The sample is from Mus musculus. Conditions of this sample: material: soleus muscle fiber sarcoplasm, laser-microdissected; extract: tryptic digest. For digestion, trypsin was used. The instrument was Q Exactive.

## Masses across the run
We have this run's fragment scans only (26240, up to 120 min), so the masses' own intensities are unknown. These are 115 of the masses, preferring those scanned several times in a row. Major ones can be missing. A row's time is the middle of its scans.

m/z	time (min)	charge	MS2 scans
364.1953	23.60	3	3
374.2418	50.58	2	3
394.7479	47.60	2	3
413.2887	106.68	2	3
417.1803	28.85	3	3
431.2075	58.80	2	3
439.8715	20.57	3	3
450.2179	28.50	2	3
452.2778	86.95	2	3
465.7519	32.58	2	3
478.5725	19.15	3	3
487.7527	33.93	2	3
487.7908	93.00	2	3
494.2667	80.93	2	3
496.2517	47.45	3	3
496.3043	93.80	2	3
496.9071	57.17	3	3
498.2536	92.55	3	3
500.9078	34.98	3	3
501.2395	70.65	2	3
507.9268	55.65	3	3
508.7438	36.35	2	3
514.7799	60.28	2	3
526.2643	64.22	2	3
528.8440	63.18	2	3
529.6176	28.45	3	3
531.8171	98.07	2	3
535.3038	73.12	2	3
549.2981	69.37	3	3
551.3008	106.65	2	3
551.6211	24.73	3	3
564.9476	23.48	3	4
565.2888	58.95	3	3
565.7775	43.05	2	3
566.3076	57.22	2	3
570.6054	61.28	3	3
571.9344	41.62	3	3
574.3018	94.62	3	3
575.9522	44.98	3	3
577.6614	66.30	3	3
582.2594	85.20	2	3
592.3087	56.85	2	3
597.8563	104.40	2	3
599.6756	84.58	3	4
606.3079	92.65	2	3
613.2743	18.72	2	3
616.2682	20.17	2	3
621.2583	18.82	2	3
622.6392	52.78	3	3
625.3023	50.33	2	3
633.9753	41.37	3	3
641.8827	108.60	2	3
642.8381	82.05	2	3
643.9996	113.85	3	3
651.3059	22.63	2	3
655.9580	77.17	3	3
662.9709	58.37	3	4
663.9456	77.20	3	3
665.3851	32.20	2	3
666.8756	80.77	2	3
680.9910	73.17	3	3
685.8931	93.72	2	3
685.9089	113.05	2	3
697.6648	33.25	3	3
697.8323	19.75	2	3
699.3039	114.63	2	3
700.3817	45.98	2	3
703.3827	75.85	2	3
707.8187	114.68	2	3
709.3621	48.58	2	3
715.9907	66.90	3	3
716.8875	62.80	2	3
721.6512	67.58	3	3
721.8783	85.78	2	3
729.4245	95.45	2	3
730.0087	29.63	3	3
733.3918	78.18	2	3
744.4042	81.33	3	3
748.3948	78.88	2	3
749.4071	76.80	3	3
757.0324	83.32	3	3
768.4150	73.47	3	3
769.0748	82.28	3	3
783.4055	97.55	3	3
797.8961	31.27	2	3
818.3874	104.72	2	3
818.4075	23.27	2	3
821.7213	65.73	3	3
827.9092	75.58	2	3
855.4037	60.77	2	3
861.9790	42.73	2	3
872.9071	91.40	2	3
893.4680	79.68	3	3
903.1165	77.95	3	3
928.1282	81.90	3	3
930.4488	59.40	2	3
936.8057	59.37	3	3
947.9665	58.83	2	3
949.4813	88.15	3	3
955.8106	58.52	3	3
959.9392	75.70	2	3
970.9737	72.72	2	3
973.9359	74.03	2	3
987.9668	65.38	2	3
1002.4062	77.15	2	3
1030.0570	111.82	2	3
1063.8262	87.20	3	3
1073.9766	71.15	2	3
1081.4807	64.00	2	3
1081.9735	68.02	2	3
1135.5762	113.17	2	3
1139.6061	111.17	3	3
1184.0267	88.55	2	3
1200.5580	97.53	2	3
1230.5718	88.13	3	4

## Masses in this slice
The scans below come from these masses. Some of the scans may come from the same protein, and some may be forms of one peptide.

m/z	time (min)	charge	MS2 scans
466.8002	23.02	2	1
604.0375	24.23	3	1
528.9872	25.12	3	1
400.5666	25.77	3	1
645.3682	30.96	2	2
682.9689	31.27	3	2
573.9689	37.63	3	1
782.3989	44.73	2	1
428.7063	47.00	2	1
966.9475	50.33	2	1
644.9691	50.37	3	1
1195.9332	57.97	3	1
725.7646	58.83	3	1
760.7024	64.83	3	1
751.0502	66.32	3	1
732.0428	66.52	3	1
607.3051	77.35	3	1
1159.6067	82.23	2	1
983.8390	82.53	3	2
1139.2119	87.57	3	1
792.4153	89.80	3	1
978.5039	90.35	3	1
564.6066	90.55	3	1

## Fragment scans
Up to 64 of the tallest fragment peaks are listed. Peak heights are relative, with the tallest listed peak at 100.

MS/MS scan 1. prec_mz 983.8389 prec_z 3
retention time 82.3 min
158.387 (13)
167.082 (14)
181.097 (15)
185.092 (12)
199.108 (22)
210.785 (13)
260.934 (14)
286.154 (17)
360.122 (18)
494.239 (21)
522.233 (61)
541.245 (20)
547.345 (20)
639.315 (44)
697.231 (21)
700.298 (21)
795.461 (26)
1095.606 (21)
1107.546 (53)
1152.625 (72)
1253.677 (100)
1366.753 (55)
Peak labels: 167.082 = PS-H2O internal; 185.092 = PS internal; 199.108 = a2; 360.122 = DPM[+15.9949] internal; 547.345 = y5; 639.315 = b6-H2O; 795.461 = y7; 1095.606 = y10; 1107.546 = b10-H2O; 1152.625 = y11; 1253.677 = y12; 1366.753 = y13
Call: EPPSFVQKPDPM[+15.9949]DVLTGSNVTFTSIVK
Confidence in the match: 0.60
Not ruled out: nothing close
From: Titin (Ttn, A2ASS6), if the peptide is right

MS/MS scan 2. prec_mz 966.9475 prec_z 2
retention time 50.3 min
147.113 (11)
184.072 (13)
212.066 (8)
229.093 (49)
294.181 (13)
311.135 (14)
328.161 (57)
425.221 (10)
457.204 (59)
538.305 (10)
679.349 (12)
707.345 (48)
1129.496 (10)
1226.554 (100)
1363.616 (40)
Peak labels: 147.113 = y1; 212.066 = b2-NH3; 229.093 = b2; 294.181 = y2; 311.135 = b3-NH3; 328.161 = b3; 425.221 = y3; 457.204 = b4; 538.305 = y4; 679.349 = a6; 707.345 = b6; 1129.496 = y9; 1226.554 = y10; 1363.616 = y11
Call: NNVEIHPTSNC[+57.0215]EIMFK
Confidence in the match: 0.99
Not ruled out: nothing close
From: Titin (Ttn, A2ASS6)

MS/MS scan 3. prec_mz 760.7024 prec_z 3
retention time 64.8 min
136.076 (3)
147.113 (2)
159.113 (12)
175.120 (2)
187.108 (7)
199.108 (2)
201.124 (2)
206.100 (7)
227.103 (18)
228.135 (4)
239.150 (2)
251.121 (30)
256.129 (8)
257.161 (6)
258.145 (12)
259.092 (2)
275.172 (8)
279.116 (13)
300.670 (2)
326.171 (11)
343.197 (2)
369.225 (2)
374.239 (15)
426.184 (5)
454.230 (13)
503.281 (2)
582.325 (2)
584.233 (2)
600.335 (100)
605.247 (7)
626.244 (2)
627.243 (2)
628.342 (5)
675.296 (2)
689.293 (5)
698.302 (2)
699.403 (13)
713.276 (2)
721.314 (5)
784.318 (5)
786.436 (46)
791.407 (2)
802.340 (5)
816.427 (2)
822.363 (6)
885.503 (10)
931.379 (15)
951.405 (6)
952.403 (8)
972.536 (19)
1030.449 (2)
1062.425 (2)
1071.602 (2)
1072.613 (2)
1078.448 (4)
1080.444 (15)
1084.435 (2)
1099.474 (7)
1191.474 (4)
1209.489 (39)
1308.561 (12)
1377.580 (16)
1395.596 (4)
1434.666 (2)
Peak labels: 147.113 = y1; 159.113 = VS-CO internal; 187.108 = VS internal; 199.108 = PE-CO internal; 227.103 = PE internal; 228.135 = VQ internal; 251.121 = a2; 257.161 = y2-H2O; 258.145 = y2-NH3; 259.092 = EE internal; 275.172 = y2; 279.116 = b2; 300.670 = y5²⁺; 326.171 = VPE internal; 374.239 = y3; 426.184 = b3; 454.230 = PEVQ internal; 503.281 = y4; 582.325 = y5-H2O; 600.335 = y5; 605.247 = b10²⁺; 689.293 = b12-H2O²⁺; 698.302 = b12²⁺; 699.403 = y6; 721.314 = b6; 786.436 = y7; 822.363 = b7; 885.503 = y8; 951.405 = b8; 972.536 = y9; 1062.425 = b9-H2O; 1071.602 = y10; 1072.613 = y10 M+1; 1080.444 = b9; 1191.474 = b10-H2O; 1209.489 = b10; 1308.561 = b11; 1377.580 = b12-H2O; 1395.596 = b12
Call: MFFASHTEEEVSVSVPEVQK
Confidence in the match: 0.99
Not ruled out: nothing close
From: Titin (Ttn, A2ASS6)

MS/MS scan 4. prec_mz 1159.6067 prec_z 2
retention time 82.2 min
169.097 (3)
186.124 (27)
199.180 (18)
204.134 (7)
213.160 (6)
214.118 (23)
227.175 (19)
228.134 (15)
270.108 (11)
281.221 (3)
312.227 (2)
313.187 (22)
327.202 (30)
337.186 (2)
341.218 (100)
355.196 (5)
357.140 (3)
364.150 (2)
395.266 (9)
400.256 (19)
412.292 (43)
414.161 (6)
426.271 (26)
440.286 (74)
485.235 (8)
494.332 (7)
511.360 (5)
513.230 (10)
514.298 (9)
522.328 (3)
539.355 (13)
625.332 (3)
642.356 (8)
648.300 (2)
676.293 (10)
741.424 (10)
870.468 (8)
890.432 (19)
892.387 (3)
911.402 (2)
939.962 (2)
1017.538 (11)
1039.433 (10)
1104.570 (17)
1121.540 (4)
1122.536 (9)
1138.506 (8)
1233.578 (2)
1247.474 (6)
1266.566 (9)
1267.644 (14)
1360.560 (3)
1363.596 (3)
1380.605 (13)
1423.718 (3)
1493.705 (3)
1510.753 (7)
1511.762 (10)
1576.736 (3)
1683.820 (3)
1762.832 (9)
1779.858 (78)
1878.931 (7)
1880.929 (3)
Peak labels: 186.124 = y2-H2O; 199.180 = a2; 204.134 = y2; 214.118 = NV internal; 227.175 = b2; 228.134 = IN internal; 270.108 = PGD internal; 313.187 = NVV internal; 327.202 = INV internal; 341.218 = b3; 357.140 = PGDS internal; 364.150 = SFE internal; 400.256 = y4; 412.292 = a4; 414.161 = PGDSG internal; 426.271 = INVV internal; 440.286 = b4; 511.360 = a5; 513.230 = PGDSGV internal; 514.298 = y5; 522.328 = b5-NH3; 539.355 = b5; 625.332 = y6-NH3; 642.356 = y6; 741.424 = y7; 870.468 = y8; 890.432 = y17²⁺; 939.962 = y18²⁺; 1017.538 = y9; 1104.570 = y10; 1423.718 = y13; 1510.753 = y14; 1511.762 = y14 M+1; 1762.832 = y17-NH3; 1779.858 = y17; 1878.931 = y18
Call: IINVVPGDSGVYSFEVQNPVGK
Confidence in the match: 0.99
Not ruled out: nothing close
From: Titin (Ttn, A2ASS6)

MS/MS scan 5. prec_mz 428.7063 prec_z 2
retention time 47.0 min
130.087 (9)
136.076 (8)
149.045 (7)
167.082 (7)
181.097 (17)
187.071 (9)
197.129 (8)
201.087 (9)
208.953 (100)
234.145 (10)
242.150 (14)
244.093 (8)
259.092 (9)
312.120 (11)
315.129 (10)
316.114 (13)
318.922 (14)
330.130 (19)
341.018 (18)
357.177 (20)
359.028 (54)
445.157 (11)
Peak labels: nothing assigned
Call: unknown

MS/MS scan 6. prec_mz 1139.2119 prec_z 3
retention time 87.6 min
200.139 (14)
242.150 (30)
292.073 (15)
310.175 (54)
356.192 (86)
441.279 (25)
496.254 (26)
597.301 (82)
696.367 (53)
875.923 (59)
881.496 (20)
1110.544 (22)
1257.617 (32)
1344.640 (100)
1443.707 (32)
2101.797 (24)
Peak labels: 242.150 = b2; 310.175 = y2; 356.192 = b3; 496.254 = y3; 597.301 = y4; 696.367 = y5; 1110.544 = y9; 1257.617 = y10; 1344.640 = y11; 1443.707 = y12
Call: IQNIVVSEHQSATFEC[+57.0215]EVSFDDAIVTWYK
Confidence in the match: 0.90
Not ruled out: nothing close
From: Titin (Ttn, A2ASS6)

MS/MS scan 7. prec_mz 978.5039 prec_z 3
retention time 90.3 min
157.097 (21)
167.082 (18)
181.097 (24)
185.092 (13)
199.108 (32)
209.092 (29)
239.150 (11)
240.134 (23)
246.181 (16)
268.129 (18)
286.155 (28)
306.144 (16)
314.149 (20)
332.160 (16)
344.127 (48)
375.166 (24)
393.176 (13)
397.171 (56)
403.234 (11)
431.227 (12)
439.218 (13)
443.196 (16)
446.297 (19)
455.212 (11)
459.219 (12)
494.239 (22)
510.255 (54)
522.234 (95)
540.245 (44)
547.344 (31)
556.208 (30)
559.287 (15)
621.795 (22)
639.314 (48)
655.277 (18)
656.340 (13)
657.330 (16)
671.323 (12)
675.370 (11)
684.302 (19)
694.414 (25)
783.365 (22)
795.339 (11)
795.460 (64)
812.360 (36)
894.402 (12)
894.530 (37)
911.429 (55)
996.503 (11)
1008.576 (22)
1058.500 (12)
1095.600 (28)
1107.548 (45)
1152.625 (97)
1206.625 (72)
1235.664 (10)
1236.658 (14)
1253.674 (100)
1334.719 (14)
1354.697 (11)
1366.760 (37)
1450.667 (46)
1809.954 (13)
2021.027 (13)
Peak labels: 157.097 = PS-CO internal; 167.082 = PS-H2O internal; 185.092 = PS internal; 199.108 = a2; 209.092 = b2-H2O; 246.181 = y2; 306.144 = b3-H2O; 314.149 = PSF-H2O internal; 332.160 = PSF internal; 344.127 = DPM internal; 393.176 = b4-H2O; 431.227 = PSFV internal; 443.196 = PMDV internal; 446.297 = y4; 540.245 = b5-H2O; 547.344 = y5; 556.208 = PDPMD internal; 559.287 = PSFVQ internal; 639.314 = b6-H2O; 655.277 = PDPMDV internal; 656.340 = PPSFVQ internal; 657.330 = b6; 675.370 = y13-NH3²⁺; 694.414 = y6; 795.460 = y7; 894.530 = y8; 1008.576 = y9; 1095.600 = y10; 1107.548 = b10-H2O; 1152.625 = y11; 1235.664 = y12-H2O; 1236.658 = y12-NH3; 1253.674 = y12; 1366.760 = y13; 1450.667 = b13-H2O; 2021.027 = y19
Call: EPPSFVQKPDPMDVLTGSNVTFTSIVK
Confidence in the match: 0.99
Not ruled out: nothing close
From: Titin (Ttn, A2ASS6)

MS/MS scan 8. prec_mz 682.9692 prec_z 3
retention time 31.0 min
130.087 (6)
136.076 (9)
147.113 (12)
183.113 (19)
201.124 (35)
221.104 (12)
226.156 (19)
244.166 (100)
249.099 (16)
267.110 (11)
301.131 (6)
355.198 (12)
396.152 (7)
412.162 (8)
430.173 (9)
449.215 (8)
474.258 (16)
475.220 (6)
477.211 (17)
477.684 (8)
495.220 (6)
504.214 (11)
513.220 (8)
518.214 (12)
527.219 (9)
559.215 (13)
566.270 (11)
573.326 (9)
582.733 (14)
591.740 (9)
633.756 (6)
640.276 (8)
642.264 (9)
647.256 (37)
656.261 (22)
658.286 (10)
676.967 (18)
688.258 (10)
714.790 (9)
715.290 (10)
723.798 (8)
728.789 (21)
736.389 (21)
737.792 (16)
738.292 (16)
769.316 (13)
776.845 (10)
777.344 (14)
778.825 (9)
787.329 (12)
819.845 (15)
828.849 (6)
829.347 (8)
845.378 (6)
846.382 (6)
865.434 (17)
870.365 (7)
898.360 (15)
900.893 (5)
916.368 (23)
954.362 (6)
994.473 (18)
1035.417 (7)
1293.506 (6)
Peak labels: 130.087 = y1-NH3; 136.076 = imm(Y); 147.113 = y1; 201.124 = a2; 226.156 = y2-H2O; 244.166 = y2; 249.099 = EH-H2O internal; 267.110 = EH internal; 301.131 = HY internal; 355.198 = y3-H2O; 396.152 = EEH internal; 412.162 = EHY-H2O internal; 430.173 = EHY internal; 474.258 = y4; 477.211 = b4-H2O; 495.220 = b4; 518.214 = b8-H2O²⁺; 527.219 = b8²⁺; 559.215 = EHYE internal; 566.270 = y9²⁺; 573.326 = y5; 582.733 = b9-H2O²⁺; 591.740 = b9²⁺; 640.276 = b5-H2O; 647.256 = b10-H2O²⁺; 656.261 = b10²⁺; 658.286 = b5; 676.967 = parent-H2O³⁺; 728.789 = b11-H2O²⁺; 736.389 = y6; 737.792 = b11²⁺; 738.292 = b11²⁺ M+1; 769.316 = b6-H2O; 776.845 = y12²⁺; 777.344 = y12²⁺ M+1; 787.329 = b6; 828.849 = b13-H2O²⁺; 829.347 = b13-H2O²⁺ M+1; 845.378 = y13²⁺; 865.434 = y7; 898.360 = b7-H2O; 900.893 = y14-H2O²⁺; 916.368 = b7; 994.473 = y8; 1035.417 = b8-H2O; 1293.506 = b10-H2O
Call: EVEHYEEHEEYVTEPK
Confidence in the match: 0.99
Not ruled out: nothing close
From: Titin (Ttn, A2ASS6)

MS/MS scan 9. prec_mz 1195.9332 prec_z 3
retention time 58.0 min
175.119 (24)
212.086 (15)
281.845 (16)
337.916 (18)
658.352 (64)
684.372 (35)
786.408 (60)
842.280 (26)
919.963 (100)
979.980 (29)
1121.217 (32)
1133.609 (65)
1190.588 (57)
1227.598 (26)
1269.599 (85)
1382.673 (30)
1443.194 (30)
Peak labels: 175.119 = y1; 658.352 = y6; 684.372 = b6; 786.408 = y7; 979.980 = b19-H2O²⁺; 1133.609 = b10; 1269.599 = y11; 1382.673 = y12; 1443.194 = y27-NH3²⁺
Call: KPPVFDQHLAPVTASEGDSVQLSC[+57.0215]HVQGSEPIR
Confidence in the match: 0.60
Not ruled out: nothing close
From: Titin (Ttn, A2ASS6), if the peptide is right

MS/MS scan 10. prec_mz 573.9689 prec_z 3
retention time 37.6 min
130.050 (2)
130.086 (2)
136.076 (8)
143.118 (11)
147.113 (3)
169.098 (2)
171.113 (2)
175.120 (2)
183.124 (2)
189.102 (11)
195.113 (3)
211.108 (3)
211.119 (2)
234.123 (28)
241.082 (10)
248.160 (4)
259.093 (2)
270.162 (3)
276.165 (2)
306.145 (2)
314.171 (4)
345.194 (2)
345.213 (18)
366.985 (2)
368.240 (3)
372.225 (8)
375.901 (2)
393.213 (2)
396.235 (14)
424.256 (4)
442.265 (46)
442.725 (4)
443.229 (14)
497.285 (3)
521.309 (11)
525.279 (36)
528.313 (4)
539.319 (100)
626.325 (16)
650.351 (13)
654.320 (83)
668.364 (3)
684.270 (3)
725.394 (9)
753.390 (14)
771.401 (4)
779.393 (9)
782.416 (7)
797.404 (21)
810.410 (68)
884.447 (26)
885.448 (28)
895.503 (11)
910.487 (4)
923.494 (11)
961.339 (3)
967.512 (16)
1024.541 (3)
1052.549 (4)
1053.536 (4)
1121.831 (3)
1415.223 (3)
Peak labels: 130.086 = y1-NH3; 143.118 = GI-CO internal; 147.113 = y1; 169.098 = AP internal; 171.113 = GI internal; 195.113 = PP internal; 211.119 = b2-NH3; 241.082 = EE-H2O internal; 248.160 = y2; 259.093 = EE internal; 270.162 = y5²⁺; 345.213 = y3; 368.240 = a4; 393.213 = PPPT internal; 396.235 = b4; 424.256 = y4-H2O; 442.265 = y4; 497.285 = a5; 521.309 = y5-H2O; 525.279 = b5; 539.319 = y5; 626.325 = a6; 650.351 = y6-H2O; 654.320 = b6; 668.364 = y6; 725.394 = a7; 753.390 = b7; 779.393 = y7-H2O; 782.416 = a8; 797.404 = y7; 810.410 = b8; 895.503 = a9; 910.487 = y8; 923.494 = b9; 967.512 = y9
Call: RAPAEEVGIEEPPPTK
Confidence in the match: 0.99
Not ruled out: nothing close
From: Titin (Ttn, A2ASS6)

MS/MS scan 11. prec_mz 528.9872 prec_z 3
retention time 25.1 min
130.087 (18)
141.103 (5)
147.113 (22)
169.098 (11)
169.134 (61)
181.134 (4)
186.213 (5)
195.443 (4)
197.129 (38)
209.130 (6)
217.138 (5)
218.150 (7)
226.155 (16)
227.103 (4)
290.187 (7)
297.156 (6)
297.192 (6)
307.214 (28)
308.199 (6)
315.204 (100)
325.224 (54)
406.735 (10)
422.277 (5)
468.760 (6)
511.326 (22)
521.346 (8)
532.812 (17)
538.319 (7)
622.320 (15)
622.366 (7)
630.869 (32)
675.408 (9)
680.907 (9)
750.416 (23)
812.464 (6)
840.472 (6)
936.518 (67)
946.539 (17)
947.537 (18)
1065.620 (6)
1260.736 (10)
Peak labels: 130.087 = y1-NH3; 141.103 = PA-CO internal; 147.113 = y1; 169.098 = PA internal; 169.134 = PV-CO internal; 197.129 = PV internal; 209.130 = b2-NH3; 218.150 = y2; 226.155 = b2; 227.103 = EP internal; 297.156 = PAQ internal; 297.192 = y3-H2O; 307.214 = b3-H2O; 308.199 = b3-NH3; 315.204 = y3; 325.224 = b3; 422.277 = b4; 468.760 = y9²⁺; 511.326 = y5; 521.346 = b5; 532.812 = y10²⁺; 622.320 = PAQEPV internal; 630.869 = y12²⁺; 675.408 = b13-H2O²⁺; 750.416 = y7-H2O; 936.518 = y9; 1260.736 = y12
Call: KPVPVKPAQEPVPAK
Confidence in the match: 0.99
Not ruled out: nothing close
From: Titin (Ttn, A2ASS6)

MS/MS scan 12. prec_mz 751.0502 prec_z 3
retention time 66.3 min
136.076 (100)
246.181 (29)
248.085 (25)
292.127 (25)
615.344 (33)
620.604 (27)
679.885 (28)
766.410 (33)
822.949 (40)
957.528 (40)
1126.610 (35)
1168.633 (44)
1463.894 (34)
Peak labels: 136.076 = imm(Y); 246.181 = y2; 292.127 = YQ internal; 766.410 = y13²⁺; 822.949 = y14²⁺; 1168.633 = y10
Call: SGGNYQISYLENSAH[+57.0215]LTIVK
Confidence in the match: 0.30
Not ruled out: SGGNYQISYLE[+57.0215]NSAHLTIVK (prob. 0.05)
Too few site-determining ions to place the modification firmly.
From: Titin (Ttn, A2ASS6), if the peptide is right

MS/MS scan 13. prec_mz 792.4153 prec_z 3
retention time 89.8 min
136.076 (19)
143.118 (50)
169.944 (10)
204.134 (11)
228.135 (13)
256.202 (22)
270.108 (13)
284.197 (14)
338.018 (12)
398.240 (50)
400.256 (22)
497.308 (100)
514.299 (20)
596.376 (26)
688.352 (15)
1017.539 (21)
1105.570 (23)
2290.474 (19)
Peak labels: 136.076 = imm(Y); 143.118 = a1; 204.134 = y2; 228.135 = IN internal; 256.202 = a2; 270.108 = PGD internal; 284.197 = b2; 398.240 = b3; 400.256 = y4; 497.308 = b4; 514.299 = y5; 596.376 = b5; 1017.539 = y9
Call: [+57.0215]-IINVVPGDSGVYSFEVQNPVGK
Confidence in the match: 0.40
Not ruled out: nothing close
From: Titin (Ttn, A2ASS6), if the peptide is right

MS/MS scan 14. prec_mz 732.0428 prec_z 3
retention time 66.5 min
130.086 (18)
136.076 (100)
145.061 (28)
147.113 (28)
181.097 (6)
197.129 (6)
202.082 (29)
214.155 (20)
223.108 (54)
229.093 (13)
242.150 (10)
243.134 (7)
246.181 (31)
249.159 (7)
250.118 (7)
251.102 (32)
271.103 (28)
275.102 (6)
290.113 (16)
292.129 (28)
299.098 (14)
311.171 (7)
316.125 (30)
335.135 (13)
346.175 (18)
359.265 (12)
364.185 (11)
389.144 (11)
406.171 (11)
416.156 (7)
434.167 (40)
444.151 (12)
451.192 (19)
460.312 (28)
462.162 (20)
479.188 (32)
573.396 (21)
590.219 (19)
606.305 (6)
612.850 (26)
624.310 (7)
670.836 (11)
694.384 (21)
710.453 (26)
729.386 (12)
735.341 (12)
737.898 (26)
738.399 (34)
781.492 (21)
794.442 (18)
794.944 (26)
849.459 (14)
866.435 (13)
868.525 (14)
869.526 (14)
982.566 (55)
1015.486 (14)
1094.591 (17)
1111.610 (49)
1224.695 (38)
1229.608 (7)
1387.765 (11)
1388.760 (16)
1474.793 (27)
Peak labels: 130.086 = y1-NH3; 136.076 = imm(Y); 145.061 = b2; 147.113 = y1; 202.082 = b3; 214.155 = QI-CO internal; 223.108 = SY-CO internal; 229.093 = GGN internal; 242.150 = QI internal; 243.134 = LE internal; 246.181 = y2; 251.102 = SY internal; 292.129 = YQ internal; 299.098 = b4-NH3; 316.125 = b4; 335.135 = GNY internal; 346.175 = ISY-H2O internal; 359.265 = y3; 364.185 = ISY internal; 406.171 = NYQ internal; 451.192 = a5; 460.312 = y4; 462.162 = b5-NH3; 479.188 = b5; 573.396 = y5; 590.219 = b6-NH3; 612.850 = y11²⁺; 694.384 = y12²⁺; 710.453 = y6; 729.386 = y13-NH3²⁺; 737.898 = y13²⁺; 738.399 = y13²⁺ M+1; 781.492 = y7; 794.442 = y14²⁺; 794.944 = y14²⁺ M+1; 849.459 = y15-H2O²⁺; 868.525 = y8; 869.526 = y8 M+1; 982.566 = y9; 1094.591 = y10-NH3; 1111.610 = y10; 1224.695 = y11; 1387.765 = y12; 1388.760 = y12 M+1; 1474.793 = y13
Call: SGGNYQISYLENSAHLTIVK
Confidence in the match: 0.99
Not ruled out: nothing close
From: Titin (Ttn, A2ASS6)

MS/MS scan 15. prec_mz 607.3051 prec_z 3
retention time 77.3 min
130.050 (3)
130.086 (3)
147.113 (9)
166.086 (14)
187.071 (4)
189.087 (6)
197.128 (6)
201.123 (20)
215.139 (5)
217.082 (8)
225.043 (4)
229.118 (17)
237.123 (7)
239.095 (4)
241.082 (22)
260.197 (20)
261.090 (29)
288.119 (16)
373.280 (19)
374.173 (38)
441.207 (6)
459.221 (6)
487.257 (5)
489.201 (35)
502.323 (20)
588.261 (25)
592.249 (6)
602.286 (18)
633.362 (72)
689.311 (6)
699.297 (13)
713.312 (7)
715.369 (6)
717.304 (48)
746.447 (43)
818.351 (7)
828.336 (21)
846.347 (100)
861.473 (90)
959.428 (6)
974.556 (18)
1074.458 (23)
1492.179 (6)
Peak labels: 130.086 = y1-NH3; 147.113 = y1; 187.071 = GE internal; 201.123 = ID-CO internal; 229.118 = ID internal; 260.197 = y2; 261.090 = ME internal; 373.280 = y3; 374.173 = IME internal; 441.207 = b5-H2O; 459.221 = b5; 487.257 = IMEL internal; 489.201 = DIME internal; 502.323 = y4; 588.261 = b6; 633.362 = y5; 689.311 = a7; 699.297 = b7-H2O; 717.304 = b7; 746.447 = y6; 818.351 = a8; 828.336 = b8-H2O; 846.347 = b8; 861.473 = y7; 959.428 = b9; 974.556 = y8; 1074.458 = b10
Call: KGSGEEEEIDIMELLK
Confidence in the match: 0.99
Not ruled out: nothing close
From: Titin (Ttn, A2ASS6)

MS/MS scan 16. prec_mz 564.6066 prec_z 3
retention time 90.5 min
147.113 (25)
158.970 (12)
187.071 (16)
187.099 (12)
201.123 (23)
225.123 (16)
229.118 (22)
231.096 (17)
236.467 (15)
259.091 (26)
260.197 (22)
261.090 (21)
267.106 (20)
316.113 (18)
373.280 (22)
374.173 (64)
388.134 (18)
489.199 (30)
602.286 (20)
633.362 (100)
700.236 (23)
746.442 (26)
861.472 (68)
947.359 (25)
Compared with scan 15, the neutral mass is about 128.10 Da lighter. Shared peaks include that scan's y1, y2, y3, y5, y6 and y7.
Peak labels: 147.113 = y1; 187.071 = GE internal; 201.123 = ID-CO internal; 229.118 = ID internal; 231.096 = EE-CO internal; 259.091 = EE internal; 260.197 = y2; 261.090 = ME internal; 316.113 = GEE internal; 373.280 = y3; 374.173 = IME internal; 388.134 = EEE internal; 489.199 = DIME internal; 633.362 = y5; 700.236 = b7-H2O; 746.442 = y6; 861.472 = y7
Call: GSGEEEEIDIMELLK
Confidence in the match: 0.90
Not ruled out: nothing close
From: Titin (Ttn, A2ASS6)

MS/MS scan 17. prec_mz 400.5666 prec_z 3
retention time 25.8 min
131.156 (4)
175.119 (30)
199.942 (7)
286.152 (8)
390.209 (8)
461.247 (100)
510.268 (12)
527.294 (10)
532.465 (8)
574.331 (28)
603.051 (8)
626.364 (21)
Peak labels: 175.119 = y1; 286.152 = y2-NH3; 390.209 = y3; 461.247 = y4; 510.268 = b5-NH3; 527.294 = b5; 574.331 = y5; 626.364 = b6
Call: KNGINVIASQR
Confidence in the match: 0.99
Not ruled out: nothing close
From: Titin (Ttn, A2ASS6)

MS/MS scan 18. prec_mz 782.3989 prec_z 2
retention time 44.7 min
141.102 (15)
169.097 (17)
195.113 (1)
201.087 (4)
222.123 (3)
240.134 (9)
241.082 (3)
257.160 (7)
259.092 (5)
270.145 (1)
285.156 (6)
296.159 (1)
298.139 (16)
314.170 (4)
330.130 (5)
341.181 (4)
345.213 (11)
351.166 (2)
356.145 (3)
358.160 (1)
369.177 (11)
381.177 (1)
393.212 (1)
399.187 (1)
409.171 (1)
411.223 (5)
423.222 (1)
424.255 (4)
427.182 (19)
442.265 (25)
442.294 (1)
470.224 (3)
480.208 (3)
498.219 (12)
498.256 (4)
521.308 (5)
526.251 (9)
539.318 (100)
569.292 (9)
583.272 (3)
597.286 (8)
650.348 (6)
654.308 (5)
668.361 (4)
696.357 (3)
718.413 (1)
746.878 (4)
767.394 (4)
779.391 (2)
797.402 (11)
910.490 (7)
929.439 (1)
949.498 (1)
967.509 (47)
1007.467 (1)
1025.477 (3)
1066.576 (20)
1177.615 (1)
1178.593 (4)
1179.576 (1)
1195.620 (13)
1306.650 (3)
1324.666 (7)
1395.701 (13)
Compared with scan 10, the neutral mass is about 156.10 Da lighter. The peaks in common include that scan's y3, y4, y5, y6, y7, y8 and y9. Shifted by that mass: that scan's b4 to 240.134 (b3 here), b5 to 369.177 (b4 here), b6 to 498.219 (b5 here), b7 to 597.286 (b6 here), b8 to 654.308 (b7 here).
Peak labels: 141.102 = a2; 169.097 = b2; 195.113 = PP internal; 201.087 = AE internal; 222.123 = b3-H2O; 240.134 = b3; 241.082 = EE-H2O internal; 259.092 = EE internal; 296.159 = PPT internal; 298.139 = PAE internal; 330.130 = AEE internal; 341.181 = a4; 345.213 = y3; 351.166 = b4-H2O; 356.145 = EEP internal; 358.160 = EEV internal; 369.177 = b4; 393.212 = PPPT internal; 424.255 = y4-H2O; 427.182 = PAEE internal; 442.265 = y4; 470.224 = a5; 480.208 = b5-H2O; 498.219 = b5; 521.308 = y5-H2O; 526.251 = PAEEV internal; 539.318 = y5; 569.292 = a6; 583.272 = PAEEVG internal; 597.286 = b6; 650.348 = y6-H2O; 654.308 = b7; 668.361 = y6; 746.878 = y14²⁺; 767.394 = b8; 779.391 = y7-H2O; 797.402 = y7; 910.490 = y8; 949.498 = y9-H2O; 967.509 = y9; 1007.467 = b10-H2O; 1025.477 = b10; 1066.576 = y10; 1177.615 = y11-H2O; 1178.593 = y11-NH3; 1195.620 = y11; 1306.650 = y12-H2O; 1324.666 = y12; 1395.701 = y13
Call: APAEEVGIEEPPPTK
Confidence in the match: 0.99
Not ruled out: nothing close
From: Titin (Ttn, A2ASS6)

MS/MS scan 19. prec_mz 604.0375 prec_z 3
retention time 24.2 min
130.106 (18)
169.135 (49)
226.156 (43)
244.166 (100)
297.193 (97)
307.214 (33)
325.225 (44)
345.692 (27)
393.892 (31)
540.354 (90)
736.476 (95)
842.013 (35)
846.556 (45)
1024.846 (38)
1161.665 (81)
Relative to scan 11, this peptide measures about 225.15 Da heavier. Shared peaks include that scan's b2 and b3. Moved by the same mass: scan 11's y3 to 540.354 (y5 here), y5 to 736.476 (y7 here), y9 to 1161.665 (y11 here).
Peak labels: 226.156 = b2; 244.166 = y2; 297.193 = KPA internal; 307.214 = b3-H2O; 325.225 = b3; 540.354 = y5; 736.476 = y7; 1161.665 = y11
Call: KPVPVKPAQEPVPAKPK
Confidence in the match: 0.90
Not ruled out: nothing close
From: Titin (Ttn, A2ASS6)

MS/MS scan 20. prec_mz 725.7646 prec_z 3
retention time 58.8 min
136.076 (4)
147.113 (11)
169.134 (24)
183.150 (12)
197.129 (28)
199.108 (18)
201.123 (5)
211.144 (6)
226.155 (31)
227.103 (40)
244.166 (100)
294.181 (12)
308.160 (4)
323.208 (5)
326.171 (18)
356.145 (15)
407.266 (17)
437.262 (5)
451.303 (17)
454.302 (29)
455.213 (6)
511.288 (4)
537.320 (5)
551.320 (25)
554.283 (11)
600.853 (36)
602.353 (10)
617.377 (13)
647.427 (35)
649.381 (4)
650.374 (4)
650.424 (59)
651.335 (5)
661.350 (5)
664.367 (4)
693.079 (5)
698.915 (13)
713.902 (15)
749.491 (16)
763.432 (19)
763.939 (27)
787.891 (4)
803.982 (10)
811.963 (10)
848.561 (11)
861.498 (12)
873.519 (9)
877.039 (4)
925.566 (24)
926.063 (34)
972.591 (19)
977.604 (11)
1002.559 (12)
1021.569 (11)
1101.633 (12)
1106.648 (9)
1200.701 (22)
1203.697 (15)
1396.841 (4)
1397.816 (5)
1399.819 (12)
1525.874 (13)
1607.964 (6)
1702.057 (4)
Peak labels: 147.113 = y1; 169.134 = a2; 183.150 = PI-CO internal; 197.129 = b2; 199.108 = PE-CO internal; 211.144 = PI internal; 226.155 = y2-H2O; 227.103 = PE internal; 244.166 = y2; 294.181 = PVP internal; 308.160 = b3-H2O; 323.208 = PPK internal; 326.171 = b3; 356.145 = PEE internal; 407.266 = PVPI internal; 437.262 = b8²⁺; 451.303 = PPKK internal; 454.302 = y4; 455.213 = VPEE internal; 554.283 = PEEVV internal; 602.353 = y11²⁺; 617.377 = y17³⁺; 647.427 = PPKKPV internal; 650.424 = y6; 651.335 = PVPEEV internal; 664.367 = b12²⁺; 713.902 = b13²⁺; 749.491 = y7; 763.432 = b14²⁺; 763.939 = b14²⁺ M+1; 811.963 = b15²⁺; 848.561 = y8; 861.498 = b16²⁺; 873.519 = b8; 877.039 = y16²⁺; 925.566 = y17²⁺; 926.063 = y17²⁺ M+1; 972.591 = b9; 977.604 = y9; 1106.648 = y10; 1203.697 = y11; 1399.819 = y13; 1525.874 = b14
Call: VPEPPKKPVPEEVVPVPIPK
Confidence in the match: 0.99
Not ruled out: nothing close
From: Titin (Ttn, A2ASS6)

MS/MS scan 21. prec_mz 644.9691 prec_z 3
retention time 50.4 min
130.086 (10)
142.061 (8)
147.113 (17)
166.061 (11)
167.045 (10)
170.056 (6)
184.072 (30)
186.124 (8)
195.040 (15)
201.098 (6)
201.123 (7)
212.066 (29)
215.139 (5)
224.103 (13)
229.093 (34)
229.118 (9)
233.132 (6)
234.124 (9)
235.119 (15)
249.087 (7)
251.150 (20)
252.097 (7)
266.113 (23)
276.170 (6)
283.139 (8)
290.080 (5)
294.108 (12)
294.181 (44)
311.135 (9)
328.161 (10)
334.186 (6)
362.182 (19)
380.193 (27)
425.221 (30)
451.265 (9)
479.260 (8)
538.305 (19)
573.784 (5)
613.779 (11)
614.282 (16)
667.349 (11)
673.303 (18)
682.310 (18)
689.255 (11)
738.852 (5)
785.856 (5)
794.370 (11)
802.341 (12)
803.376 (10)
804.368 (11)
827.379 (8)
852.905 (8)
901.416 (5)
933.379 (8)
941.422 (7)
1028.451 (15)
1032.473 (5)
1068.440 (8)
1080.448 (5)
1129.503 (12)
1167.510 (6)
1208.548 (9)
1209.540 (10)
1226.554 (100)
Same neutral mass as scan 2, in a different charge state and at about the same time. The peaks in common include scan 2's b2, b3, y1, y2, y3, y4, y9 and y10.
Peak labels: 130.086 = y1-NH3; 147.113 = y1; 201.098 = a2; 201.123 = VE-CO internal; 212.066 = b2-NH3; 229.093 = b2; 229.118 = VE internal; 235.119 = HP internal; 251.150 = IH internal; 276.170 = y2-H2O; 290.080 = C[+57.0215]E internal; 294.181 = y2; 311.135 = b3-NH3; 328.161 = b3; 362.182 = EIH-H2O internal; 380.193 = EIH internal; 425.221 = y3; 479.260 = VEIH internal; 538.305 = y4; 613.779 = y10²⁺; 667.349 = y5; 673.303 = y11-H2O²⁺; 682.310 = y11²⁺; 689.255 = PTSNC[+57.0215]E internal; 738.852 = y12²⁺; 794.370 = y13-H2O²⁺; 803.376 = y13²⁺; 827.379 = y6; 852.905 = y14²⁺; 901.416 = y15-NH3²⁺; 941.422 = y7; 1028.451 = y8; 1129.503 = y9; 1208.548 = y10-H2O; 1226.554 = y10
Call: NNVEIHPTSNC[+57.0215]EIMFK
Confidence in the match: 0.99
Not ruled out: nothing close
From: Titin (Ttn, A2ASS6)

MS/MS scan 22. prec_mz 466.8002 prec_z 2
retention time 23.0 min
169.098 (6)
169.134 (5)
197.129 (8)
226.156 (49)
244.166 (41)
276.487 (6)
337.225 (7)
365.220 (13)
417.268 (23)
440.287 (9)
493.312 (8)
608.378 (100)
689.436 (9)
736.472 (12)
Peak labels: 169.098 = PA internal; 169.134 = a2; 197.129 = b2; 226.156 = y2-H2O; 244.166 = y2; 365.220 = PAPV internal; 417.268 = y8²⁺; 440.287 = y4; 493.312 = b5; 608.378 = y6; 689.436 = b7; 736.472 = y7
Call: VPKPAPVPK
Confidence in the match: 0.99
Not ruled out: nothing close
From: Titin (Ttn, A2ASS6)

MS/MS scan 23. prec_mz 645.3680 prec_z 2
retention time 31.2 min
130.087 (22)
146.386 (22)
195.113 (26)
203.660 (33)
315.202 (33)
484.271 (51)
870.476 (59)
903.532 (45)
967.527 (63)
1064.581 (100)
Peak labels: 130.087 = y1-NH3; 195.113 = PP internal; 315.202 = y3; 484.271 = y9²⁺; 870.476 = y8; 903.532 = y9-CH4SO; 967.527 = y9; 1064.581 = y10
Call: KPPPPTPM[+15.9949]IPAK
Confidence in the match: 0.90
Not ruled out: nothing close
From: Titin (Ttn, A2ASS6)

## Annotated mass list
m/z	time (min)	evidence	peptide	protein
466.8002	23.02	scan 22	VPKPAPVPK	Ttn
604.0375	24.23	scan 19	KPVPVKPAQEPVPAKPK	Ttn
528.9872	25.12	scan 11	KPVPVKPAQEPVPAK	Ttn
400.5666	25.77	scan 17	KNGINVIASQR	Ttn
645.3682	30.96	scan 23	KPPPPTPM[+15.9949]IPAK	Ttn
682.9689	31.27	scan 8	EVEHYEEHEEYVTEPK	Ttn
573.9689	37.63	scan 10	RAPAEEVGIEEPPPTK	Ttn
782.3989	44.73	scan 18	APAEEVGIEEPPPTK	Ttn
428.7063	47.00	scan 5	unassigned	-
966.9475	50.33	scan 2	NNVEIHPTSNC[+57.0215]EIMFK	Ttn
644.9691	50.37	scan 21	NNVEIHPTSNC[+57.0215]EIMFK	Ttn
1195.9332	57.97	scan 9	KPPVFDQHLAPVTASEGDSVQLSC[+57.0215]HVQGSEPIR (uncertain)	Ttn, if the peptide is right
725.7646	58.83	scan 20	VPEPPKKPVPEEVVPVPIPK	Ttn
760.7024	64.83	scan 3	MFFASHTEEEVSVSVPEVQK	Ttn
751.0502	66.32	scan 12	SGGNYQISYLENSAH[+57.0215]LTIVK (only a guess)	Ttn, if the peptide is right
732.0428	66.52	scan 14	SGGNYQISYLENSAHLTIVK	Ttn
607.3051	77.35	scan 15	KGSGEEEEIDIMELLK	Ttn
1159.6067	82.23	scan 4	IINVVPGDSGVYSFEVQNPVGK	Ttn
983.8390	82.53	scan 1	EPPSFVQKPDPM[+15.9949]DVLTGSNVTFTSIVK (uncertain)	Ttn, if the peptide is right
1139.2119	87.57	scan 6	IQNIVVSEHQSATFEC[+57.0215]EVSFDDAIVTWYK	Ttn
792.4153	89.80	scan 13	[+57.0215]-IINVVPGDSGVYSFEVQNPVGK (only a guess)	Ttn, if the peptide is right
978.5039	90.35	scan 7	EPPSFVQKPDPMDVLTGSNVTFTSIVK	Ttn
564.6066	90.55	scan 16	GSGEEEEIDIMELLK	Ttn

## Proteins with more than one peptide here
- Scans 2, 3, 4, 6, 7, 8, 10, 11, 14, 15, 16, 17, 18, 19, 20, 21, 22 and 23: 17 peptides of Titin (Ttn, A2ASS6). These scans cover residues 8533-8554, 8661-8687, 8791-8801, 9083-9102, 9174-9189, 9457-9472, 9728-9756, 9900-9911, 10133-10152, 10174-10193, 10493-10508, 10649-10681 and 11083-11091 of its 35213 residues. Scans 1, 9, 12 and 13 may belong here too.